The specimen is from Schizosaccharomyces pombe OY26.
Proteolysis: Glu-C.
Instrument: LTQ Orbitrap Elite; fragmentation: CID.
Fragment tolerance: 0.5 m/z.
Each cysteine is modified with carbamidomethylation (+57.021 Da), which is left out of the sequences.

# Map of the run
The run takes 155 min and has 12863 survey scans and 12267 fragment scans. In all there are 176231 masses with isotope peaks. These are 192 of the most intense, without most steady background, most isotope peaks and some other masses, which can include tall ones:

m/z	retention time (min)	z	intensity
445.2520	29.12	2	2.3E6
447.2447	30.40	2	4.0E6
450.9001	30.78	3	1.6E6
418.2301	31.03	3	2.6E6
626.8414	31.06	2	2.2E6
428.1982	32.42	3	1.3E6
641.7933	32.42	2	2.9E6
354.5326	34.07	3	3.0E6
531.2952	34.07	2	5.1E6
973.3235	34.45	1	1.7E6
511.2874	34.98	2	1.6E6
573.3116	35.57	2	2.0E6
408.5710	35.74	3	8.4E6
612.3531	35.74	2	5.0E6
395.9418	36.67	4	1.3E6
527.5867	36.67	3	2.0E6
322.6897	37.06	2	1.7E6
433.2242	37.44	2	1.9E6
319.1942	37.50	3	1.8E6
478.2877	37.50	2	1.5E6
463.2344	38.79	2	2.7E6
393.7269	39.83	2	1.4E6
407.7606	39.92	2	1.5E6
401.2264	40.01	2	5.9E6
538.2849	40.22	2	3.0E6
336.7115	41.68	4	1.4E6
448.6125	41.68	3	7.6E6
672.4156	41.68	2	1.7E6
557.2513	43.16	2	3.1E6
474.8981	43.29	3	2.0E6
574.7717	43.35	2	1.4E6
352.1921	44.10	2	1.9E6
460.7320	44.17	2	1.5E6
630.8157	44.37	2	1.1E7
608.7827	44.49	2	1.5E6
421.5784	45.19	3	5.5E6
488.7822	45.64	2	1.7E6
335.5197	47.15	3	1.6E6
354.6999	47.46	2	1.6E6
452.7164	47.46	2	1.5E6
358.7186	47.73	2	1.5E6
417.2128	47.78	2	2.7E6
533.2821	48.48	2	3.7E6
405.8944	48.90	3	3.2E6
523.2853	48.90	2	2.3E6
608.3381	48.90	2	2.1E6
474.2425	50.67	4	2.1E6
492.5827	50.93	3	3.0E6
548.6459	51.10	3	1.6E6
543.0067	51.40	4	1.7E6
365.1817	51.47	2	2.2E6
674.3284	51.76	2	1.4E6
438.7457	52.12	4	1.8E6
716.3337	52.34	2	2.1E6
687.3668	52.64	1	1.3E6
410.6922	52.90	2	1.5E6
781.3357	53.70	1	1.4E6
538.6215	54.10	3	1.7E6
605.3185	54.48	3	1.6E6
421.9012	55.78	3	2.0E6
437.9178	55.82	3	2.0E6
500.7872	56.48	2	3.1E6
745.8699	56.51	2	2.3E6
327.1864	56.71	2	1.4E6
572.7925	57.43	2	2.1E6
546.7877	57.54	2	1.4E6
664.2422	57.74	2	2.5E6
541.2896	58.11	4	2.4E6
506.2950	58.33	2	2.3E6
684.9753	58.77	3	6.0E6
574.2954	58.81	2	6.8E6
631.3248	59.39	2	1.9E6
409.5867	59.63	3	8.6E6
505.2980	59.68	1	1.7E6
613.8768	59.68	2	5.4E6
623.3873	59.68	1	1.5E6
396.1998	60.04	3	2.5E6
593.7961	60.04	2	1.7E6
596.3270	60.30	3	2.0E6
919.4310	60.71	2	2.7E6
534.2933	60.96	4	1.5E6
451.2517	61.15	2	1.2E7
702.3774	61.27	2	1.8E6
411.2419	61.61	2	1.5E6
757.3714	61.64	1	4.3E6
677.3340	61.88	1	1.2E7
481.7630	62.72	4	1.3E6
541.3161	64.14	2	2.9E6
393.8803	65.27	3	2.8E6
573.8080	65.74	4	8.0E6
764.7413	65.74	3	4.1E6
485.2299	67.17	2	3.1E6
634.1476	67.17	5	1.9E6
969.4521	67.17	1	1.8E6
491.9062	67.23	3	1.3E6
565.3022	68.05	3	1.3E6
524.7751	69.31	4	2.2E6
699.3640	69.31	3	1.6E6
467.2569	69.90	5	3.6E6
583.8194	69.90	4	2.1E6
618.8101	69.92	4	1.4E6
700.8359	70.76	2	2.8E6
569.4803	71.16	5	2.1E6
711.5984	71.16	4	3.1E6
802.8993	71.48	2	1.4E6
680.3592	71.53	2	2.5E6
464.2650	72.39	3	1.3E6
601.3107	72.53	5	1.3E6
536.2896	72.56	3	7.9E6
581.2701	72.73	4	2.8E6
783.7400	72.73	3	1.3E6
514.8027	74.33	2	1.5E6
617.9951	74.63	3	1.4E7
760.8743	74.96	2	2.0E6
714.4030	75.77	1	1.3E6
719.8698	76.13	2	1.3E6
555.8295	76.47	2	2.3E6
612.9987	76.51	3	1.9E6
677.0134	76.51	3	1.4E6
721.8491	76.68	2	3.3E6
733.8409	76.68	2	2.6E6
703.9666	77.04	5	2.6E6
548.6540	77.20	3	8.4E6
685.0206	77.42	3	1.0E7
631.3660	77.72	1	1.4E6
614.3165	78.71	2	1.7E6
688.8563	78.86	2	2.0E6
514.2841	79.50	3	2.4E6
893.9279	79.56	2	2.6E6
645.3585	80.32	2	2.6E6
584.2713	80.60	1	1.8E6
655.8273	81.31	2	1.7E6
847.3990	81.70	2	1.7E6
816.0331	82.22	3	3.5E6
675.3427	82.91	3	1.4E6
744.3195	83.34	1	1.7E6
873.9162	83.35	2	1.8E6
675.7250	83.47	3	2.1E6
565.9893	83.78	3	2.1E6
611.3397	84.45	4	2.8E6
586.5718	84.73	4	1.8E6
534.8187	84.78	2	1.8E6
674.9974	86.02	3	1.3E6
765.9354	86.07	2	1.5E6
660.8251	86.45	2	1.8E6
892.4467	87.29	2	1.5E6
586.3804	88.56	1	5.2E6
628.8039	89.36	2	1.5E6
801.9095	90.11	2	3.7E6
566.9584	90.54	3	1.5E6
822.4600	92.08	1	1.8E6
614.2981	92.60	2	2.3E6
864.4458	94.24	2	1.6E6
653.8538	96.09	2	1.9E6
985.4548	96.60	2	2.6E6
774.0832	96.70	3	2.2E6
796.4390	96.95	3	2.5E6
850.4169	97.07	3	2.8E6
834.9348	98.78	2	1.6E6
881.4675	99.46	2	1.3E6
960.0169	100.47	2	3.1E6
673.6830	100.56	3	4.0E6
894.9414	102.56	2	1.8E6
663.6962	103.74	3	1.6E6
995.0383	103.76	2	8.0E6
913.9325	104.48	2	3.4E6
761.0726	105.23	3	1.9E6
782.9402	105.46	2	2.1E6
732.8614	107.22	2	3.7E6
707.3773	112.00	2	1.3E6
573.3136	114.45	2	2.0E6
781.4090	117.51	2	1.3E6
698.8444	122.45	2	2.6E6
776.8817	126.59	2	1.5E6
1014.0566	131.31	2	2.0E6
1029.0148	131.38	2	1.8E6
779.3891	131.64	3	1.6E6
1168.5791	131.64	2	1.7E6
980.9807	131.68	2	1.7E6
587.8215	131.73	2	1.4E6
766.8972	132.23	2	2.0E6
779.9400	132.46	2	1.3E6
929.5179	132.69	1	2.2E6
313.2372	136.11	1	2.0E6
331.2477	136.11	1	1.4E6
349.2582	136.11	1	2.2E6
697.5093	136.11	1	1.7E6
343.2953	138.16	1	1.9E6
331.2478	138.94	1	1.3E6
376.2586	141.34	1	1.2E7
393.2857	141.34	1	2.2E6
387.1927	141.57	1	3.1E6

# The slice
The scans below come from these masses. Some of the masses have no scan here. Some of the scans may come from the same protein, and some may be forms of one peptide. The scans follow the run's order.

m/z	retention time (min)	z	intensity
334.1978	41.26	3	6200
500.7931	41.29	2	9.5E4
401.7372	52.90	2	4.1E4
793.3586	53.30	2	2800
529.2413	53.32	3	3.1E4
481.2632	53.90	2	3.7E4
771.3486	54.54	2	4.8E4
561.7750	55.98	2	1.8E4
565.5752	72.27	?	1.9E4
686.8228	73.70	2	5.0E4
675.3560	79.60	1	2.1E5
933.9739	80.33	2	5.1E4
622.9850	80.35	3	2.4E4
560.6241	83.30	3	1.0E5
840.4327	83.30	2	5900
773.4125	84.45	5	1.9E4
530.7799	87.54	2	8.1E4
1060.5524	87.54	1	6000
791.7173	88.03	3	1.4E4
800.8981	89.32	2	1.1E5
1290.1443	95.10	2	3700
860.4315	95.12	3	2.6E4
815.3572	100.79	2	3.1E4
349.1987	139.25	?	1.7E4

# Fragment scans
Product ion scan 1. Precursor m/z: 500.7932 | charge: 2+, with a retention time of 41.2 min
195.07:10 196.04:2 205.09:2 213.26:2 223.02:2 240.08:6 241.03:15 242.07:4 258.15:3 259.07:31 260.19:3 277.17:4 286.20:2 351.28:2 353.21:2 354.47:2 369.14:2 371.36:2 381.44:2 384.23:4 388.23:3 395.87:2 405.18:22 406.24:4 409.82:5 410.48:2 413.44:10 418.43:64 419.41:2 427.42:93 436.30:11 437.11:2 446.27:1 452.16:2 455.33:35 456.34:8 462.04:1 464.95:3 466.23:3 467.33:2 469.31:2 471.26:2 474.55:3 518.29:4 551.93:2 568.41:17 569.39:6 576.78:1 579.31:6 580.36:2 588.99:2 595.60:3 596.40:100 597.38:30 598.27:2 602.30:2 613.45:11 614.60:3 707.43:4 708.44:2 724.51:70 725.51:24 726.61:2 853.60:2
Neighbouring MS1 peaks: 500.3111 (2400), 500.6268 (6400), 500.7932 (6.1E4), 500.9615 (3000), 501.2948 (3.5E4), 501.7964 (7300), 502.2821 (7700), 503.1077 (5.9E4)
Marked peaks: y2 at 277.17, y3 at 405.18, y4 at 518.29, b3 at 384.23, b5 at 596.40, b6 at 724.51, b7(2+) at 427.42, y2-18 at 259.07, y3-17 at 388.23, b4-17 at 466.23, b5-17 at 579.31, b6-17 at 707.43, a5 at 568.41, y3 isotope at 406.24, b5-17 isotope at 580.36, b5 isotope at 597.38, b6-17 isotope at 708.44, b6 isotope at 725.51
Best match: RINVIKEE
Certainty: 95%
Not ruled out: none close
Protein: Fatty acid synthase subunit alpha (fas2, Q10289)

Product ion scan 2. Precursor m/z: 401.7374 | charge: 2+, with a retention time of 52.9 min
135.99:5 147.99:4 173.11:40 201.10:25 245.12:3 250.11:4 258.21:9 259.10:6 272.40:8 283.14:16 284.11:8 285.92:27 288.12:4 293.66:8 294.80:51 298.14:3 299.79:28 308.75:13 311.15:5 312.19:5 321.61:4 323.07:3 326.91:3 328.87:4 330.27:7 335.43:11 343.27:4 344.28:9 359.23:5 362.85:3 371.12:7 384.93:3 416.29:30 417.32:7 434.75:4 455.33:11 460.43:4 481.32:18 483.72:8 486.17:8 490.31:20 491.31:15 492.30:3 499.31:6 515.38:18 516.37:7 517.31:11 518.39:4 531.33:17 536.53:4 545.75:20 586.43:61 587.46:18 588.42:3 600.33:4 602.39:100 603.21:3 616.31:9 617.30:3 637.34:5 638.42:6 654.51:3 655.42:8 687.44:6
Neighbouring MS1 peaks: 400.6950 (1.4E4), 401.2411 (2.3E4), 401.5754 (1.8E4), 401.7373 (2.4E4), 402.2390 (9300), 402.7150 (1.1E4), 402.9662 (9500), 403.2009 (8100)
Marked peaks: y1 at 147.99, y5 at 531.33, y6 at 602.39, b2 at 201.10, b4 at 343.27, b7 at 655.42, b7-18 at 637.34, b7-17 at 638.42, a2 at 173.11, y6 isotope at 603.21
Best match: SLAAKLAE
Certainty: 55%
Not ruled out: SLAAKEAI (prob. 20%); anything else (prob. 25%)
Protein: Mannose-6-phosphate isomerase (pmi40, O43014), if the peptide is right

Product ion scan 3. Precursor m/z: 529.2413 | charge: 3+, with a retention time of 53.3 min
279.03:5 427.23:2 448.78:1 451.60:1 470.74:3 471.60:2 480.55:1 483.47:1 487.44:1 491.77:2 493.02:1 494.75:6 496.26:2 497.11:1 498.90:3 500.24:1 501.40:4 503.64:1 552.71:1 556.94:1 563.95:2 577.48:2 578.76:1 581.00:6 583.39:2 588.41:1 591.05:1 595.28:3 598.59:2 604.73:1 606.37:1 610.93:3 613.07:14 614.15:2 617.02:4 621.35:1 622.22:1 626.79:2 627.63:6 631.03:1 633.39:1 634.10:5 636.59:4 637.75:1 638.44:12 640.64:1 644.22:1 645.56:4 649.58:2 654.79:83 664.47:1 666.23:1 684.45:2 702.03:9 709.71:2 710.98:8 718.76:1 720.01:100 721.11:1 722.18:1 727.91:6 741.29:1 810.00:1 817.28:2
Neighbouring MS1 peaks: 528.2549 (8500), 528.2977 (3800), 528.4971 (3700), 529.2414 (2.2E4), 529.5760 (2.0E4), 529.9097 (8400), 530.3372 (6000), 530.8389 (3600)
Marked peaks: y2 at 279.03, y13(2+) at 727.91, b9(2+) at 494.75, b11(2+) at 581.00, b12(2+) at 654.79, b13(2+) at 720.01, b13-18(2+) at 710.98
Best match: MSRPATSTRDGFME
Certainty: 95%
Not ruled out: none close
Protein: Fatty acid synthase subunit alpha (fas2, Q10289)

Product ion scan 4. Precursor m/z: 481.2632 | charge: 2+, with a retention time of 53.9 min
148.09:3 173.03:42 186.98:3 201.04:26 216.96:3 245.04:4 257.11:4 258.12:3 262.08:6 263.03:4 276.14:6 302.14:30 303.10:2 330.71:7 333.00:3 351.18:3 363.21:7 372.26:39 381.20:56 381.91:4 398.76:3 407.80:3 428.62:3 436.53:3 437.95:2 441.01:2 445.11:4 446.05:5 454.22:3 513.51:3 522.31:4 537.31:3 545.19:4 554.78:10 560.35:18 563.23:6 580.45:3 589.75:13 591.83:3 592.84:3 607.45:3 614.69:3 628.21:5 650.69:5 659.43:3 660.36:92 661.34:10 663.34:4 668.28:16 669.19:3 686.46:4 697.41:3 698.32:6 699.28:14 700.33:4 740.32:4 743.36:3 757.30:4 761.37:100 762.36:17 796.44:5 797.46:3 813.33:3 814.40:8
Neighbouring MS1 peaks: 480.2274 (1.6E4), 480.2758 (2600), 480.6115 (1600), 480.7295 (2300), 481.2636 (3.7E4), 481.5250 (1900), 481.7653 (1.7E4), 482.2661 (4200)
Marked peaks: y1 at 148.09, y2 at 276.14, y5 at 563.23, y6 at 660.36, y7 at 761.37, b2 at 201.04, b3 at 302.14, b7 at 686.46, b8 at 814.40, y7-18 at 743.36, b7-18 at 668.28, b8-18 at 796.44, a2 at 173.03, y7-18(2+) or y3-17 at 372.26, y7(2+) or b4-18 at 381.20, y6 isotope at 661.34, b7-18 isotope at 669.19, y7 isotope at 762.36
Best match: SITPSSLKE
Certainty: 98%
Not ruled out: none close
Protein: Probable aminomethyltransferase, mitochondrial (gcv1, O14110)

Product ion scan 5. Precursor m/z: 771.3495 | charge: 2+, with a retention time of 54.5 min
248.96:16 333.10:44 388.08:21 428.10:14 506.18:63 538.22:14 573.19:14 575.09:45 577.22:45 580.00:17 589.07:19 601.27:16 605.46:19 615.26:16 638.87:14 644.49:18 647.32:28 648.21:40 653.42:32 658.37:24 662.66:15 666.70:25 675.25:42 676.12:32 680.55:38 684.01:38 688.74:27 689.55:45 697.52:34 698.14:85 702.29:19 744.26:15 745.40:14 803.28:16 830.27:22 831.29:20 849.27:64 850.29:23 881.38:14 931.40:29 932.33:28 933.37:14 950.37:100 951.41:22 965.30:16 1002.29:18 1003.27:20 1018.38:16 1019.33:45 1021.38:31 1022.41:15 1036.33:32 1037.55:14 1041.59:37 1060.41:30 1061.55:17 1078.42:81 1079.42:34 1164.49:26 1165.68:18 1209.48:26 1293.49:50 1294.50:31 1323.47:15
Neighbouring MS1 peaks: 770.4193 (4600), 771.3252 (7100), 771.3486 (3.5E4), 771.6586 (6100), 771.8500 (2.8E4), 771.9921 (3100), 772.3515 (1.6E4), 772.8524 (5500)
Marked peaks: y2 at 248.96, y4 at 506.18, y5 at 577.22, y6 at 648.21, y8 at 849.27, y9 at 950.37, y10 at 1021.38, y11 at 1078.42, y12 at 1209.48, y12(2+) at 605.46, y13 at 1323.47, b3 at 333.10, b10 at 965.30, b11 at 1036.33, b12 at 1164.49, b13 at 1293.49, b13(2+) at 647.32, y7-18 at 744.26, b6-17 at 575.09, b7-18 at 675.25, b11-18 at 1018.38, b11-17 at 1019.33, y8 isotope at 850.29, y9 isotope at 951.41, y10 isotope at 1022.41, y11 isotope at 1079.42, b12 isotope at 1165.68, b13 isotope at 1294.50
Best match: FANMGATSNAAKETE
Certainty: 99%
Not ruled out: none close
Protein: Fatty acid synthase subunit alpha (fas2, Q10289)

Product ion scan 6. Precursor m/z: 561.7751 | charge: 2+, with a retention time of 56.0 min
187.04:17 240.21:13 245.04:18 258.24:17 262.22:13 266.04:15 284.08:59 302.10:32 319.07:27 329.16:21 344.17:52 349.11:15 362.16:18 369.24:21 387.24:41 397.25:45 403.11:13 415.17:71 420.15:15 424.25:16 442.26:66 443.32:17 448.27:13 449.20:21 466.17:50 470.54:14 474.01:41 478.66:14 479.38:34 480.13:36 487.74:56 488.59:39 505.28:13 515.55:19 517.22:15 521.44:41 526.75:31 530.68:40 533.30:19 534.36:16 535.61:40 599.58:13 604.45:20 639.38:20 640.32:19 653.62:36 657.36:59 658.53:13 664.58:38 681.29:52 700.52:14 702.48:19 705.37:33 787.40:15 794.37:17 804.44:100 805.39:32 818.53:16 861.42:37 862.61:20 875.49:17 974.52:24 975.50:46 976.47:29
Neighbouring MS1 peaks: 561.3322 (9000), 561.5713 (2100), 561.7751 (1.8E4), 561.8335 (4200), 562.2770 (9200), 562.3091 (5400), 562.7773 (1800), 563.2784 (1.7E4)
Marked peaks: y2 at 262.22, y3 at 319.07, y4 at 466.17, y6 at 681.29, y7 at 794.37, b2 at 258.24, b3 at 329.16, b4 at 442.26, b6 at 657.36, b7 at 804.44, b8 at 861.42, b9 at 975.50, y2-17 at 245.04, y4-17 at 449.20, b2-18 at 240.21, b4-18 at 424.25, b6-18 at 639.38, b7-17 at 787.40, b4 isotope at 443.32, b6 isotope at 658.53, b7 isotope at 805.39, b8 isotope at 862.61
Best match: KEALNTFGNE
Certainty: 99%
Not ruled out: none close
Protein: Fatty acid synthase subunit alpha (fas2, Q10289)

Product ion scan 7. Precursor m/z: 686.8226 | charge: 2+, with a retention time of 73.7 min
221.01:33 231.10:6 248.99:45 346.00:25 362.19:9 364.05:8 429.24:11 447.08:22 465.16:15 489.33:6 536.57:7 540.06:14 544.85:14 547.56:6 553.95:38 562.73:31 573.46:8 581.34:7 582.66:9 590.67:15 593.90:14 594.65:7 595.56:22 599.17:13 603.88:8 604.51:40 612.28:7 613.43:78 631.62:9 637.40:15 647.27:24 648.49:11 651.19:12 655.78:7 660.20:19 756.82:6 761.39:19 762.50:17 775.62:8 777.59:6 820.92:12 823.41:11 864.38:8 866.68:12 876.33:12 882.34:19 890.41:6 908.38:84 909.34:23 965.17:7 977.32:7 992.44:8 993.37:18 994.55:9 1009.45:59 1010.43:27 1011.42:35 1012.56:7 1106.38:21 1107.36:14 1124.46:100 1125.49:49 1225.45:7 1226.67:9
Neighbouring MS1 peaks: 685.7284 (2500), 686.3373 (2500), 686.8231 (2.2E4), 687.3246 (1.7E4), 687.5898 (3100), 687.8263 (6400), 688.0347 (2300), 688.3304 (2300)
Marked peaks: y3 at 364.05, y4 at 465.16, y5 at 612.28, y7 at 882.34, y8 at 1011.42, y9 at 1124.46, b3 at 362.19, b5 at 647.27, b6 at 761.39, b7 at 908.38, b8 at 1009.45, b10 at 1225.45, b10(2+) at 613.43, y3-18 at 346.00, y4-18 at 447.08, y8-18 at 993.37, b7-18 at 890.41, b8-17 at 992.44, a2 at 221.01, y2 or b2 at 248.99, y9-18(2+) or b9-18(2+) at 553.95, y9(2+) or b9(2+) at 562.73, b9-18 or y9-18 at 1106.38, b7 isotope at 909.34, y8-18 isotope at 994.55, b8 isotope at 1010.43, y8 isotope at 1012.56, y9 isotope at 1125.49
Best match: TFIERNFTDTE
Certainty: 99%
Not ruled out: none close
Protein: Fatty acid synthase subunit alpha (fas2, Q10289)

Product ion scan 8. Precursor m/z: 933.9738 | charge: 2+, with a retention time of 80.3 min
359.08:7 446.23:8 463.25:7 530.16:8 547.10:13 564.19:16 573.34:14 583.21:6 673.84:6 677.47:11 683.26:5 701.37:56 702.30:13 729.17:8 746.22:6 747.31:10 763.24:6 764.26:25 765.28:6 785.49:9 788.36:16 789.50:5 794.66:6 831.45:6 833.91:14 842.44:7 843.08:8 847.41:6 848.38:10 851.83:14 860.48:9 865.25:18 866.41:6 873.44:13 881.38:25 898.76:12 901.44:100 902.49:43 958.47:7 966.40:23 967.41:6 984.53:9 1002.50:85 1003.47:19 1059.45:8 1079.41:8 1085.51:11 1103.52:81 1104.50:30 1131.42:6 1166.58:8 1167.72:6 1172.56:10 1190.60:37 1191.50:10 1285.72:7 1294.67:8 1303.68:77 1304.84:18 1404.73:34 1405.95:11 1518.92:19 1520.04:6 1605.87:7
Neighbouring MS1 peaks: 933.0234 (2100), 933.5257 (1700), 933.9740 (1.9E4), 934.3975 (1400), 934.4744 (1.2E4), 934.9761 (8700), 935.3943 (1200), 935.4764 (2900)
Marked peaks: y4 at 463.25, y5 at 564.19, y7 at 764.26, y8 at 865.25, y9 at 966.40, y10 at 1079.41, y11 at 1166.58, y12 at 1294.67, b3 at 359.08, b5 at 573.34, b6 at 701.37, b7 at 788.36, b8 at 901.44, b9 at 1002.50, b10 at 1103.52, b11 at 1190.60, b12 at 1303.68, b13 at 1404.73, b14 at 1518.92, b15 at 1605.87, b16(2+) at 860.48, y4-17 at 446.23, y5-17 at 547.10, y7-18 at 746.22, y7-17 at 747.31, y8-18 at 847.41, y8-17 at 848.38, b6-18 at 683.26, b9-18 at 984.53, b10-18 at 1085.51, b11-18 at 1172.56, b12-18 at 1285.72, a8 at 873.44, b6 isotope at 702.30, y7 isotope at 765.28, b7 isotope at 789.50, y8 isotope at 866.41, b8 isotope at 902.49, y9 isotope at 967.41, b9 isotope at 1003.47, b10 isotope at 1104.50, y11 isotope at 1167.72, b11 isotope at 1191.50, b12 isotope at 1304.84, b14 isotope at 1520.04
Best match: TTRTLQSLTTSLTNSNE
Certainty: 99%
Not ruled out: none close
Protein: Fatty acid synthase subunit alpha (fas2, Q10289)

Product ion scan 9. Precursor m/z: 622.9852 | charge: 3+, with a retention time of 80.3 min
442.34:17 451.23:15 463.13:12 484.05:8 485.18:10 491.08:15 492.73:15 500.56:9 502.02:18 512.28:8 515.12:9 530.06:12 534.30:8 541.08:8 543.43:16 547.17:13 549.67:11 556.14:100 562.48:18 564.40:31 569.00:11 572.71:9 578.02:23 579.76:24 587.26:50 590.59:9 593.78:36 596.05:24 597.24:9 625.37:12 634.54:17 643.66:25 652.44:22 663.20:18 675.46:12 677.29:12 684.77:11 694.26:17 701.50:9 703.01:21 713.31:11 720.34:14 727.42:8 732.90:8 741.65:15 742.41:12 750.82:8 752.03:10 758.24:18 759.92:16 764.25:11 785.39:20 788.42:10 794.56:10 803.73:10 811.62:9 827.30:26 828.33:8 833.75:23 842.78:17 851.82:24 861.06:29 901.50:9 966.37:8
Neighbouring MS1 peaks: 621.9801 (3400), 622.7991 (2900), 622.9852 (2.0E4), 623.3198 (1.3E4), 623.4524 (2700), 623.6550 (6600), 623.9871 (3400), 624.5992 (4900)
Same neutral mass as scan 8, in a different charge state and at about the same time. Recurring here: scan 8's b6, b7, b8, y4, y5, y7 and y9.
Marked peaks: y4 at 463.13, y5 at 564.40, y6 at 677.29, y7 at 764.25, y9 at 966.37, b6 at 701.50, b7 at 788.42, b8 at 901.50, b8(2+) at 451.23, b9(2+) at 502.02, b11(2+) at 596.05, b12(2+) at 652.44, b13(2+) at 703.01, b14(2+) at 759.92, b14-18(2+) at 750.82, b11-18(2+) or b11-17(2+) at 587.26
Best match: TTRTLQSLTTSLTNSNE
Certainty: 99%
Not ruled out: none close
Protein: Fatty acid synthase subunit alpha (fas2, Q10289)

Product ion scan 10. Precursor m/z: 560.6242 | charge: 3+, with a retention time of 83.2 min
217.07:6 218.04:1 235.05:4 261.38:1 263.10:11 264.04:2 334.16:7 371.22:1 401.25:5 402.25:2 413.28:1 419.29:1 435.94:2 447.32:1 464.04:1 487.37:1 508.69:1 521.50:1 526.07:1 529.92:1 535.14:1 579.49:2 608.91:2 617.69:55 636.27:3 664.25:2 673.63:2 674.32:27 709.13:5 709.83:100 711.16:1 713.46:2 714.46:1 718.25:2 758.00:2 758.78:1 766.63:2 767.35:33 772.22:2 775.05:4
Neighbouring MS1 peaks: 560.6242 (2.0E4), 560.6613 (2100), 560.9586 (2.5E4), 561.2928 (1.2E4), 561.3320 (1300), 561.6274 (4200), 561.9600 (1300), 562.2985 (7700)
Marked peaks: y6 at 713.46, y10(2+) at 617.69, y11(2+) at 674.32, y12(2+) at 709.83, b2 at 263.10, b3 at 334.16, a2 at 235.05, a6 at 636.27, y13(2+) or b13(2+) at 767.35, y6 isotope at 714.46
Best match: FDALCGFRPVKQIE
Certainty: 99%
Not ruled out: none close
Protein: Mannose-6-phosphate isomerase (pmi40, O43014)

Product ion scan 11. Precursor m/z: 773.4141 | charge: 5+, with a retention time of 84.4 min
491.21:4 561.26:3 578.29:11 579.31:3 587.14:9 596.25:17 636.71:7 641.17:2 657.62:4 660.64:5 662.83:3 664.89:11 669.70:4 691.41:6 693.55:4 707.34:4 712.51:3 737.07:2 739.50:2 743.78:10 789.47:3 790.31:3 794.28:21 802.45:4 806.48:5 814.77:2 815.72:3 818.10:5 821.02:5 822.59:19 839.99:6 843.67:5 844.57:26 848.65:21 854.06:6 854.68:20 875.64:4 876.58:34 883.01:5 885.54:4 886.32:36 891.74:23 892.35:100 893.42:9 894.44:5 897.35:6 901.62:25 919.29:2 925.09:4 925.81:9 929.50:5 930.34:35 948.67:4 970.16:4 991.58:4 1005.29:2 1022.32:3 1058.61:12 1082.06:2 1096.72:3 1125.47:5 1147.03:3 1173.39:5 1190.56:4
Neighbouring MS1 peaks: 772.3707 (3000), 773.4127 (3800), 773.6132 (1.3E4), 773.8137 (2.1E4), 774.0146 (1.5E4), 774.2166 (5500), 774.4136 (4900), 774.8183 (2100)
Marked peaks: y4 at 491.21, y5 at 578.29, y6 at 691.41, y7 at 806.48, y11 at 1190.56, y11(2+) at 596.25, b30(3+) at 1058.61, y5 isotope at 579.31
Best match: KAVYLNPLARASKSKAGTWTFPATLPAESDISKTNE
Certainty: 90%
Not ruled out: none close
Protein: Fatty acid synthase subunit alpha (fas2, Q10289)

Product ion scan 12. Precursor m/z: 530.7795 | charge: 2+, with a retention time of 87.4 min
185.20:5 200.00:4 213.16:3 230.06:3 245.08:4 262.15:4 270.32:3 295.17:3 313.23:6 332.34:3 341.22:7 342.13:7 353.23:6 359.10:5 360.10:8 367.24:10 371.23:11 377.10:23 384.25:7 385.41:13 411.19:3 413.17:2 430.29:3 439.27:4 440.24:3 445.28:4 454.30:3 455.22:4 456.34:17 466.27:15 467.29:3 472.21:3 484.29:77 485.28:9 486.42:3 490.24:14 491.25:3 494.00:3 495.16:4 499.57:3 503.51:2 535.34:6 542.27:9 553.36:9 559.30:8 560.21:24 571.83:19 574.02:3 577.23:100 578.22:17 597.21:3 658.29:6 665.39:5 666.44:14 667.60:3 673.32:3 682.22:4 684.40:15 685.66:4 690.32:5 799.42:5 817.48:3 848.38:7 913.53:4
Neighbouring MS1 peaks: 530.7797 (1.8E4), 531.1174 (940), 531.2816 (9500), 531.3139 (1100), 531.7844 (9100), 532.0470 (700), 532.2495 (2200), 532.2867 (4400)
Marked peaks: y2 at 262.15, y3 at 377.10, y4 at 490.24, y5 at 577.23, y6 at 690.32, y8 at 848.38, b2 at 213.16, b4 at 371.23, b5 at 484.29, b7 at 684.40, b8 at 799.42, b9 at 913.53, y2-17 at 245.08, y3-18 at 359.10, y3-17 at 360.10, y4-18 at 472.21, y5-18 at 559.30, y5-17 at 560.21, y6-17 at 673.32, b4-18 at 353.23, b5-18 at 466.27, b6-18 at 553.36, b7-18 at 666.44, a2 at 185.20, a5 at 456.34, b5-18 isotope at 467.29, b5 isotope at 485.28, y4 isotope at 491.25, y5 isotope at 578.22, b7-18 isotope at 667.60
Best match: LVSAISIDNE
Certainty: 99%
Not ruled out: none close
Protein: Fatty acid synthase subunit alpha (fas2, Q10289)

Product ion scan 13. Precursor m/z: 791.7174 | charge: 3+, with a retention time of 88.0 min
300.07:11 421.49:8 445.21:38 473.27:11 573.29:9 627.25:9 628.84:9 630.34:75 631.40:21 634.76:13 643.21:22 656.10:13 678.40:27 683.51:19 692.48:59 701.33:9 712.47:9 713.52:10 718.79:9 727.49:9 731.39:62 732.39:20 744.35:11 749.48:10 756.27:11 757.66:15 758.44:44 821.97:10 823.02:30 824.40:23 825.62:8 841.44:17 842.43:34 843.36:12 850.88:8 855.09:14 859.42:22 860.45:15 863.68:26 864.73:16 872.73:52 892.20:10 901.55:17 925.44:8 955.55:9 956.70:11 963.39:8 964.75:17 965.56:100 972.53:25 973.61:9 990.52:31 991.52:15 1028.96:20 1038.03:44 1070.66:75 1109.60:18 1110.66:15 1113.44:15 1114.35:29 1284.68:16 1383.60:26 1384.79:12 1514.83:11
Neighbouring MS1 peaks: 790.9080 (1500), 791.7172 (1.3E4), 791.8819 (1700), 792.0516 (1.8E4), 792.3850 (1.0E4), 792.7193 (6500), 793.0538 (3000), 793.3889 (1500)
Marked peaks: y4 at 445.21, y5 at 573.29, y6 at 630.34, y7 at 731.39, y8 at 859.42, y9 at 990.52, b2 at 300.07, b12 at 1284.68, b13 at 1383.60, b13(2+) at 692.48, b14 at 1514.83, b15(2+) at 821.97, b16(2+) at 872.73, b21(2+) at 1113.44, y8-18 at 841.44, y8-17 at 842.43, b13-18(2+) at 683.51, a9 at 925.44, y6 isotope at 631.40, y7 isotope at 732.39, y8-17 isotope at 843.36, y8 isotope at 860.45, y9 isotope at 991.52, b13 isotope at 1384.79
Best match: LWMGSHPSGPSFVMQTGKPLSE
Certainty: 90%
Not ruled out: none close
Protein: Mannose-6-phosphate isomerase (pmi40, O43014)

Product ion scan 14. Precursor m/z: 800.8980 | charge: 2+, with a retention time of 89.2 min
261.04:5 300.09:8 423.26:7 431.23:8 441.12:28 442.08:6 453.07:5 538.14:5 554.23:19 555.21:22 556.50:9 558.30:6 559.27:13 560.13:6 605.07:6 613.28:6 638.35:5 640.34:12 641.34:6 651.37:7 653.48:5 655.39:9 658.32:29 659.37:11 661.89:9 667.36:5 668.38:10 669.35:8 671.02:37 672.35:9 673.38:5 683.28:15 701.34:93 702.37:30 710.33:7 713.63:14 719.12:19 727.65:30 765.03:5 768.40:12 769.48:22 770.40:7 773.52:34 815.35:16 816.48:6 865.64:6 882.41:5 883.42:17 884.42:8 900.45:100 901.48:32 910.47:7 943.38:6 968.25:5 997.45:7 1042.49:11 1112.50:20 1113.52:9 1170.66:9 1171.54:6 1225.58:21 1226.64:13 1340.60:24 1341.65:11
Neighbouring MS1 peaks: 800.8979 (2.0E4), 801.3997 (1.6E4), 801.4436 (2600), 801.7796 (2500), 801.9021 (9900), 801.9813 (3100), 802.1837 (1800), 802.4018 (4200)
Marked peaks: y2 at 261.04, y6 at 701.34, y7 at 815.35, y8 at 943.38, y9 at 1042.49, y10 at 1170.66, y11(2+) at 651.37, b3 at 300.09, b4 at 431.23, b5 at 559.27, b6 at 658.32, b8 at 900.45, b9 at 997.45, b10 at 1112.50, b11 at 1225.58, b11(2+) at 613.28, b12 at 1340.60, b12(2+) at 671.02, y6-18 at 683.28, b6-18 at 640.34, b7-18 at 768.40, b8-18 at 882.41, b8-17 at 883.42, b5 isotope at 560.13, b6 isotope at 659.37, y6 isotope at 702.37, y7 isotope at 816.48, b8-17 isotope at 884.42, b8 isotope at 901.48, b10 isotope at 1113.52, y10 isotope at 1171.54, b11 isotope at 1226.64, b12 isotope at 1341.65
Best match: LDAMKVQNPDLDLE
Certainty: 99%
Not ruled out: none close
Protein: Fatty acid synthase subunit alpha (fas2, Q10289)

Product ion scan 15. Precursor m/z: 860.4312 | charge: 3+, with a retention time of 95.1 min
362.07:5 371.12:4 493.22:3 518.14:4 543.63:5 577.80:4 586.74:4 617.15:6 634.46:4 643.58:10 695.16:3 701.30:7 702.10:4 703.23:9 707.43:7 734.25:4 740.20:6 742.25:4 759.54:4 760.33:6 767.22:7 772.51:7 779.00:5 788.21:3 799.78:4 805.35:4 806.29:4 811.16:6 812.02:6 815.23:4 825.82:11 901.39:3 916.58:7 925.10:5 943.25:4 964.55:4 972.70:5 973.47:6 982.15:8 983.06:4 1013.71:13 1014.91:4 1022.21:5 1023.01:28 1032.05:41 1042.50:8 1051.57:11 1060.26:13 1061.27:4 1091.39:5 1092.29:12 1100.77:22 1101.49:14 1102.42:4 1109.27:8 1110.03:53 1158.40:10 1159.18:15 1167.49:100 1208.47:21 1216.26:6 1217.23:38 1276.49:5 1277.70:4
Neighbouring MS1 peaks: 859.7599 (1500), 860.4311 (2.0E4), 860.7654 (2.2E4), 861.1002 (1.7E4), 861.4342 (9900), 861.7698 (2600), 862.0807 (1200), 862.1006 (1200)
Compared with scan 9, this peptide measures about 712.34 Da heavier. The peaks in common include that scan's b6, b8 and b13(2+). Shifted by that mass: scan 9's y5 to 1276.49 (y12 here).
Marked peaks: y3 at 362.07, y5 at 518.14, y12 at 1276.49, b6 at 701.30, b8 at 901.39, b13(2+) at 703.23, b17(2+) at 925.10, b18(2+) at 982.15, b20(2+) at 1060.26, b21(2+) at 1110.03, b22(2+) at 1167.49, b12-18(2+) at 643.58, b21-18(2+) at 1100.77, b19-17(2+) or b19-18(2+) at 1023.01, y11-17 or b22-18(2+) at 1158.40
Best match: TTRTLQSLTTSLTNSNENVGVDVE
Certainty: 99%
Not ruled out: none close
Protein: Fatty acid synthase subunit alpha (fas2, Q10289)

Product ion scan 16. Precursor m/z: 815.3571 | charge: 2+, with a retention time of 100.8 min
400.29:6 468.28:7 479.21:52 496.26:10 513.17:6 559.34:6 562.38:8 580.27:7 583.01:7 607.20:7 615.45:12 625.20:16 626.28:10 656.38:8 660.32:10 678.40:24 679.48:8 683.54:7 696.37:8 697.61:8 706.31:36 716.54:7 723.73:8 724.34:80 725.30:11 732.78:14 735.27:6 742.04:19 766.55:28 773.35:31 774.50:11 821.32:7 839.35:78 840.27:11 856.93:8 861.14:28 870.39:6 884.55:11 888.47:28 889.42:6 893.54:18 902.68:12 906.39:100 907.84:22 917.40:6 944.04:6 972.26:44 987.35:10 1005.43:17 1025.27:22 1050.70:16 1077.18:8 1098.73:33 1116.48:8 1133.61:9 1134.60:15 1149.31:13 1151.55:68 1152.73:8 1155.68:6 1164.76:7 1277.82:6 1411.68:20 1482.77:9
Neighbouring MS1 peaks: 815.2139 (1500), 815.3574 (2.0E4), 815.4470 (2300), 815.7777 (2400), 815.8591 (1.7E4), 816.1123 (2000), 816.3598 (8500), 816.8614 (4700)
Marked peaks: y4 at 479.21, y5 at 580.27, y8 at 906.39, y9 at 1005.43, b5 at 496.26, b6 at 625.20, b7 at 724.34, b8 at 839.35, b11 at 1151.55, b13 at 1411.68, b14 at 1482.77, y8-18 at 888.47, y9-18 at 987.35, y10-18 at 1116.48, b6-18 at 607.20, b7-18 at 706.31, b8-18 at 821.32, a5 at 468.28, a7 at 696.37, b7 isotope at 725.30, b8 isotope at 840.27, b11 isotope at 1152.73
Best match: AGYGFEVDPNTPYAE
Certainty: 99%
Not ruled out: none close
Protein: Mannose-6-phosphate isomerase (pmi40, O43014)

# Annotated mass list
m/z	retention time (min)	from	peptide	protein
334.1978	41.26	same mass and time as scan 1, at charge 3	RINVIKEE	fas2
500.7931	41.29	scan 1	RINVIKEE	fas2
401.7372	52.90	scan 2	SLAAKLAE (uncertain)	pmi40, if the peptide is right
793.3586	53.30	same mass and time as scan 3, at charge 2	MSRPATSTRDGFME	fas2
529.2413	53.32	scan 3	MSRPATSTRDGFME	fas2
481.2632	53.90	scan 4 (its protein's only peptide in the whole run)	SITPSSLKE	gcv1 (rests on one peptide)
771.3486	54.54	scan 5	FANMGATSNAAKETE	fas2
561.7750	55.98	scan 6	KEALNTFGNE	fas2
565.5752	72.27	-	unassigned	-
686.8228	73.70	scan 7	TFIERNFTDTE	fas2
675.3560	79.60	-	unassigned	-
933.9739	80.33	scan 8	TTRTLQSLTTSLTNSNE	fas2
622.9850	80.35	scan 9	TTRTLQSLTTSLTNSNE	fas2
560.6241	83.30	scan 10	FDALCGFRPVKQIE	pmi40
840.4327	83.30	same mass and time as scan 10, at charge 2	FDALCGFRPVKQIE	pmi40
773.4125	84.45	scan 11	KAVYLNPLARASKSKAGTWTFPATLPAESDISKTNE	fas2
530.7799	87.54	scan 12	LVSAISIDNE	fas2
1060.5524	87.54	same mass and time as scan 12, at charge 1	LVSAISIDNE	fas2
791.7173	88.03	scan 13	LWMGSHPSGPSFVMQTGKPLSE	pmi40
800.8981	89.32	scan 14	LDAMKVQNPDLDLE	fas2
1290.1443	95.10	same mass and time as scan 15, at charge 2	TTRTLQSLTTSLTNSNENVGVDVE	fas2
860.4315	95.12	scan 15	TTRTLQSLTTSLTNSNENVGVDVE	fas2
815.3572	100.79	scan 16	AGYGFEVDPNTPYAE	pmi40
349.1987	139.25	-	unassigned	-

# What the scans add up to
- Scans 1, 3, 5, 6, 7, 8, 9, 11, 12, 14 and 15: 10 peptides of Fatty acid synthase subunit alpha (fas2, Q10289). These scans cover residues 1300-1314, 1322-1335, 1429-1442, 1448-1455, 1461-1470 and 1671-1751 of its 1842 residues.
- Scans 10, 13 and 16: 3 peptides of Mannose-6-phosphate isomerase (pmi40, O43014). These scans cover residues 28-64 and 134-147 of its 412 residues. Scan 2 may belong here too.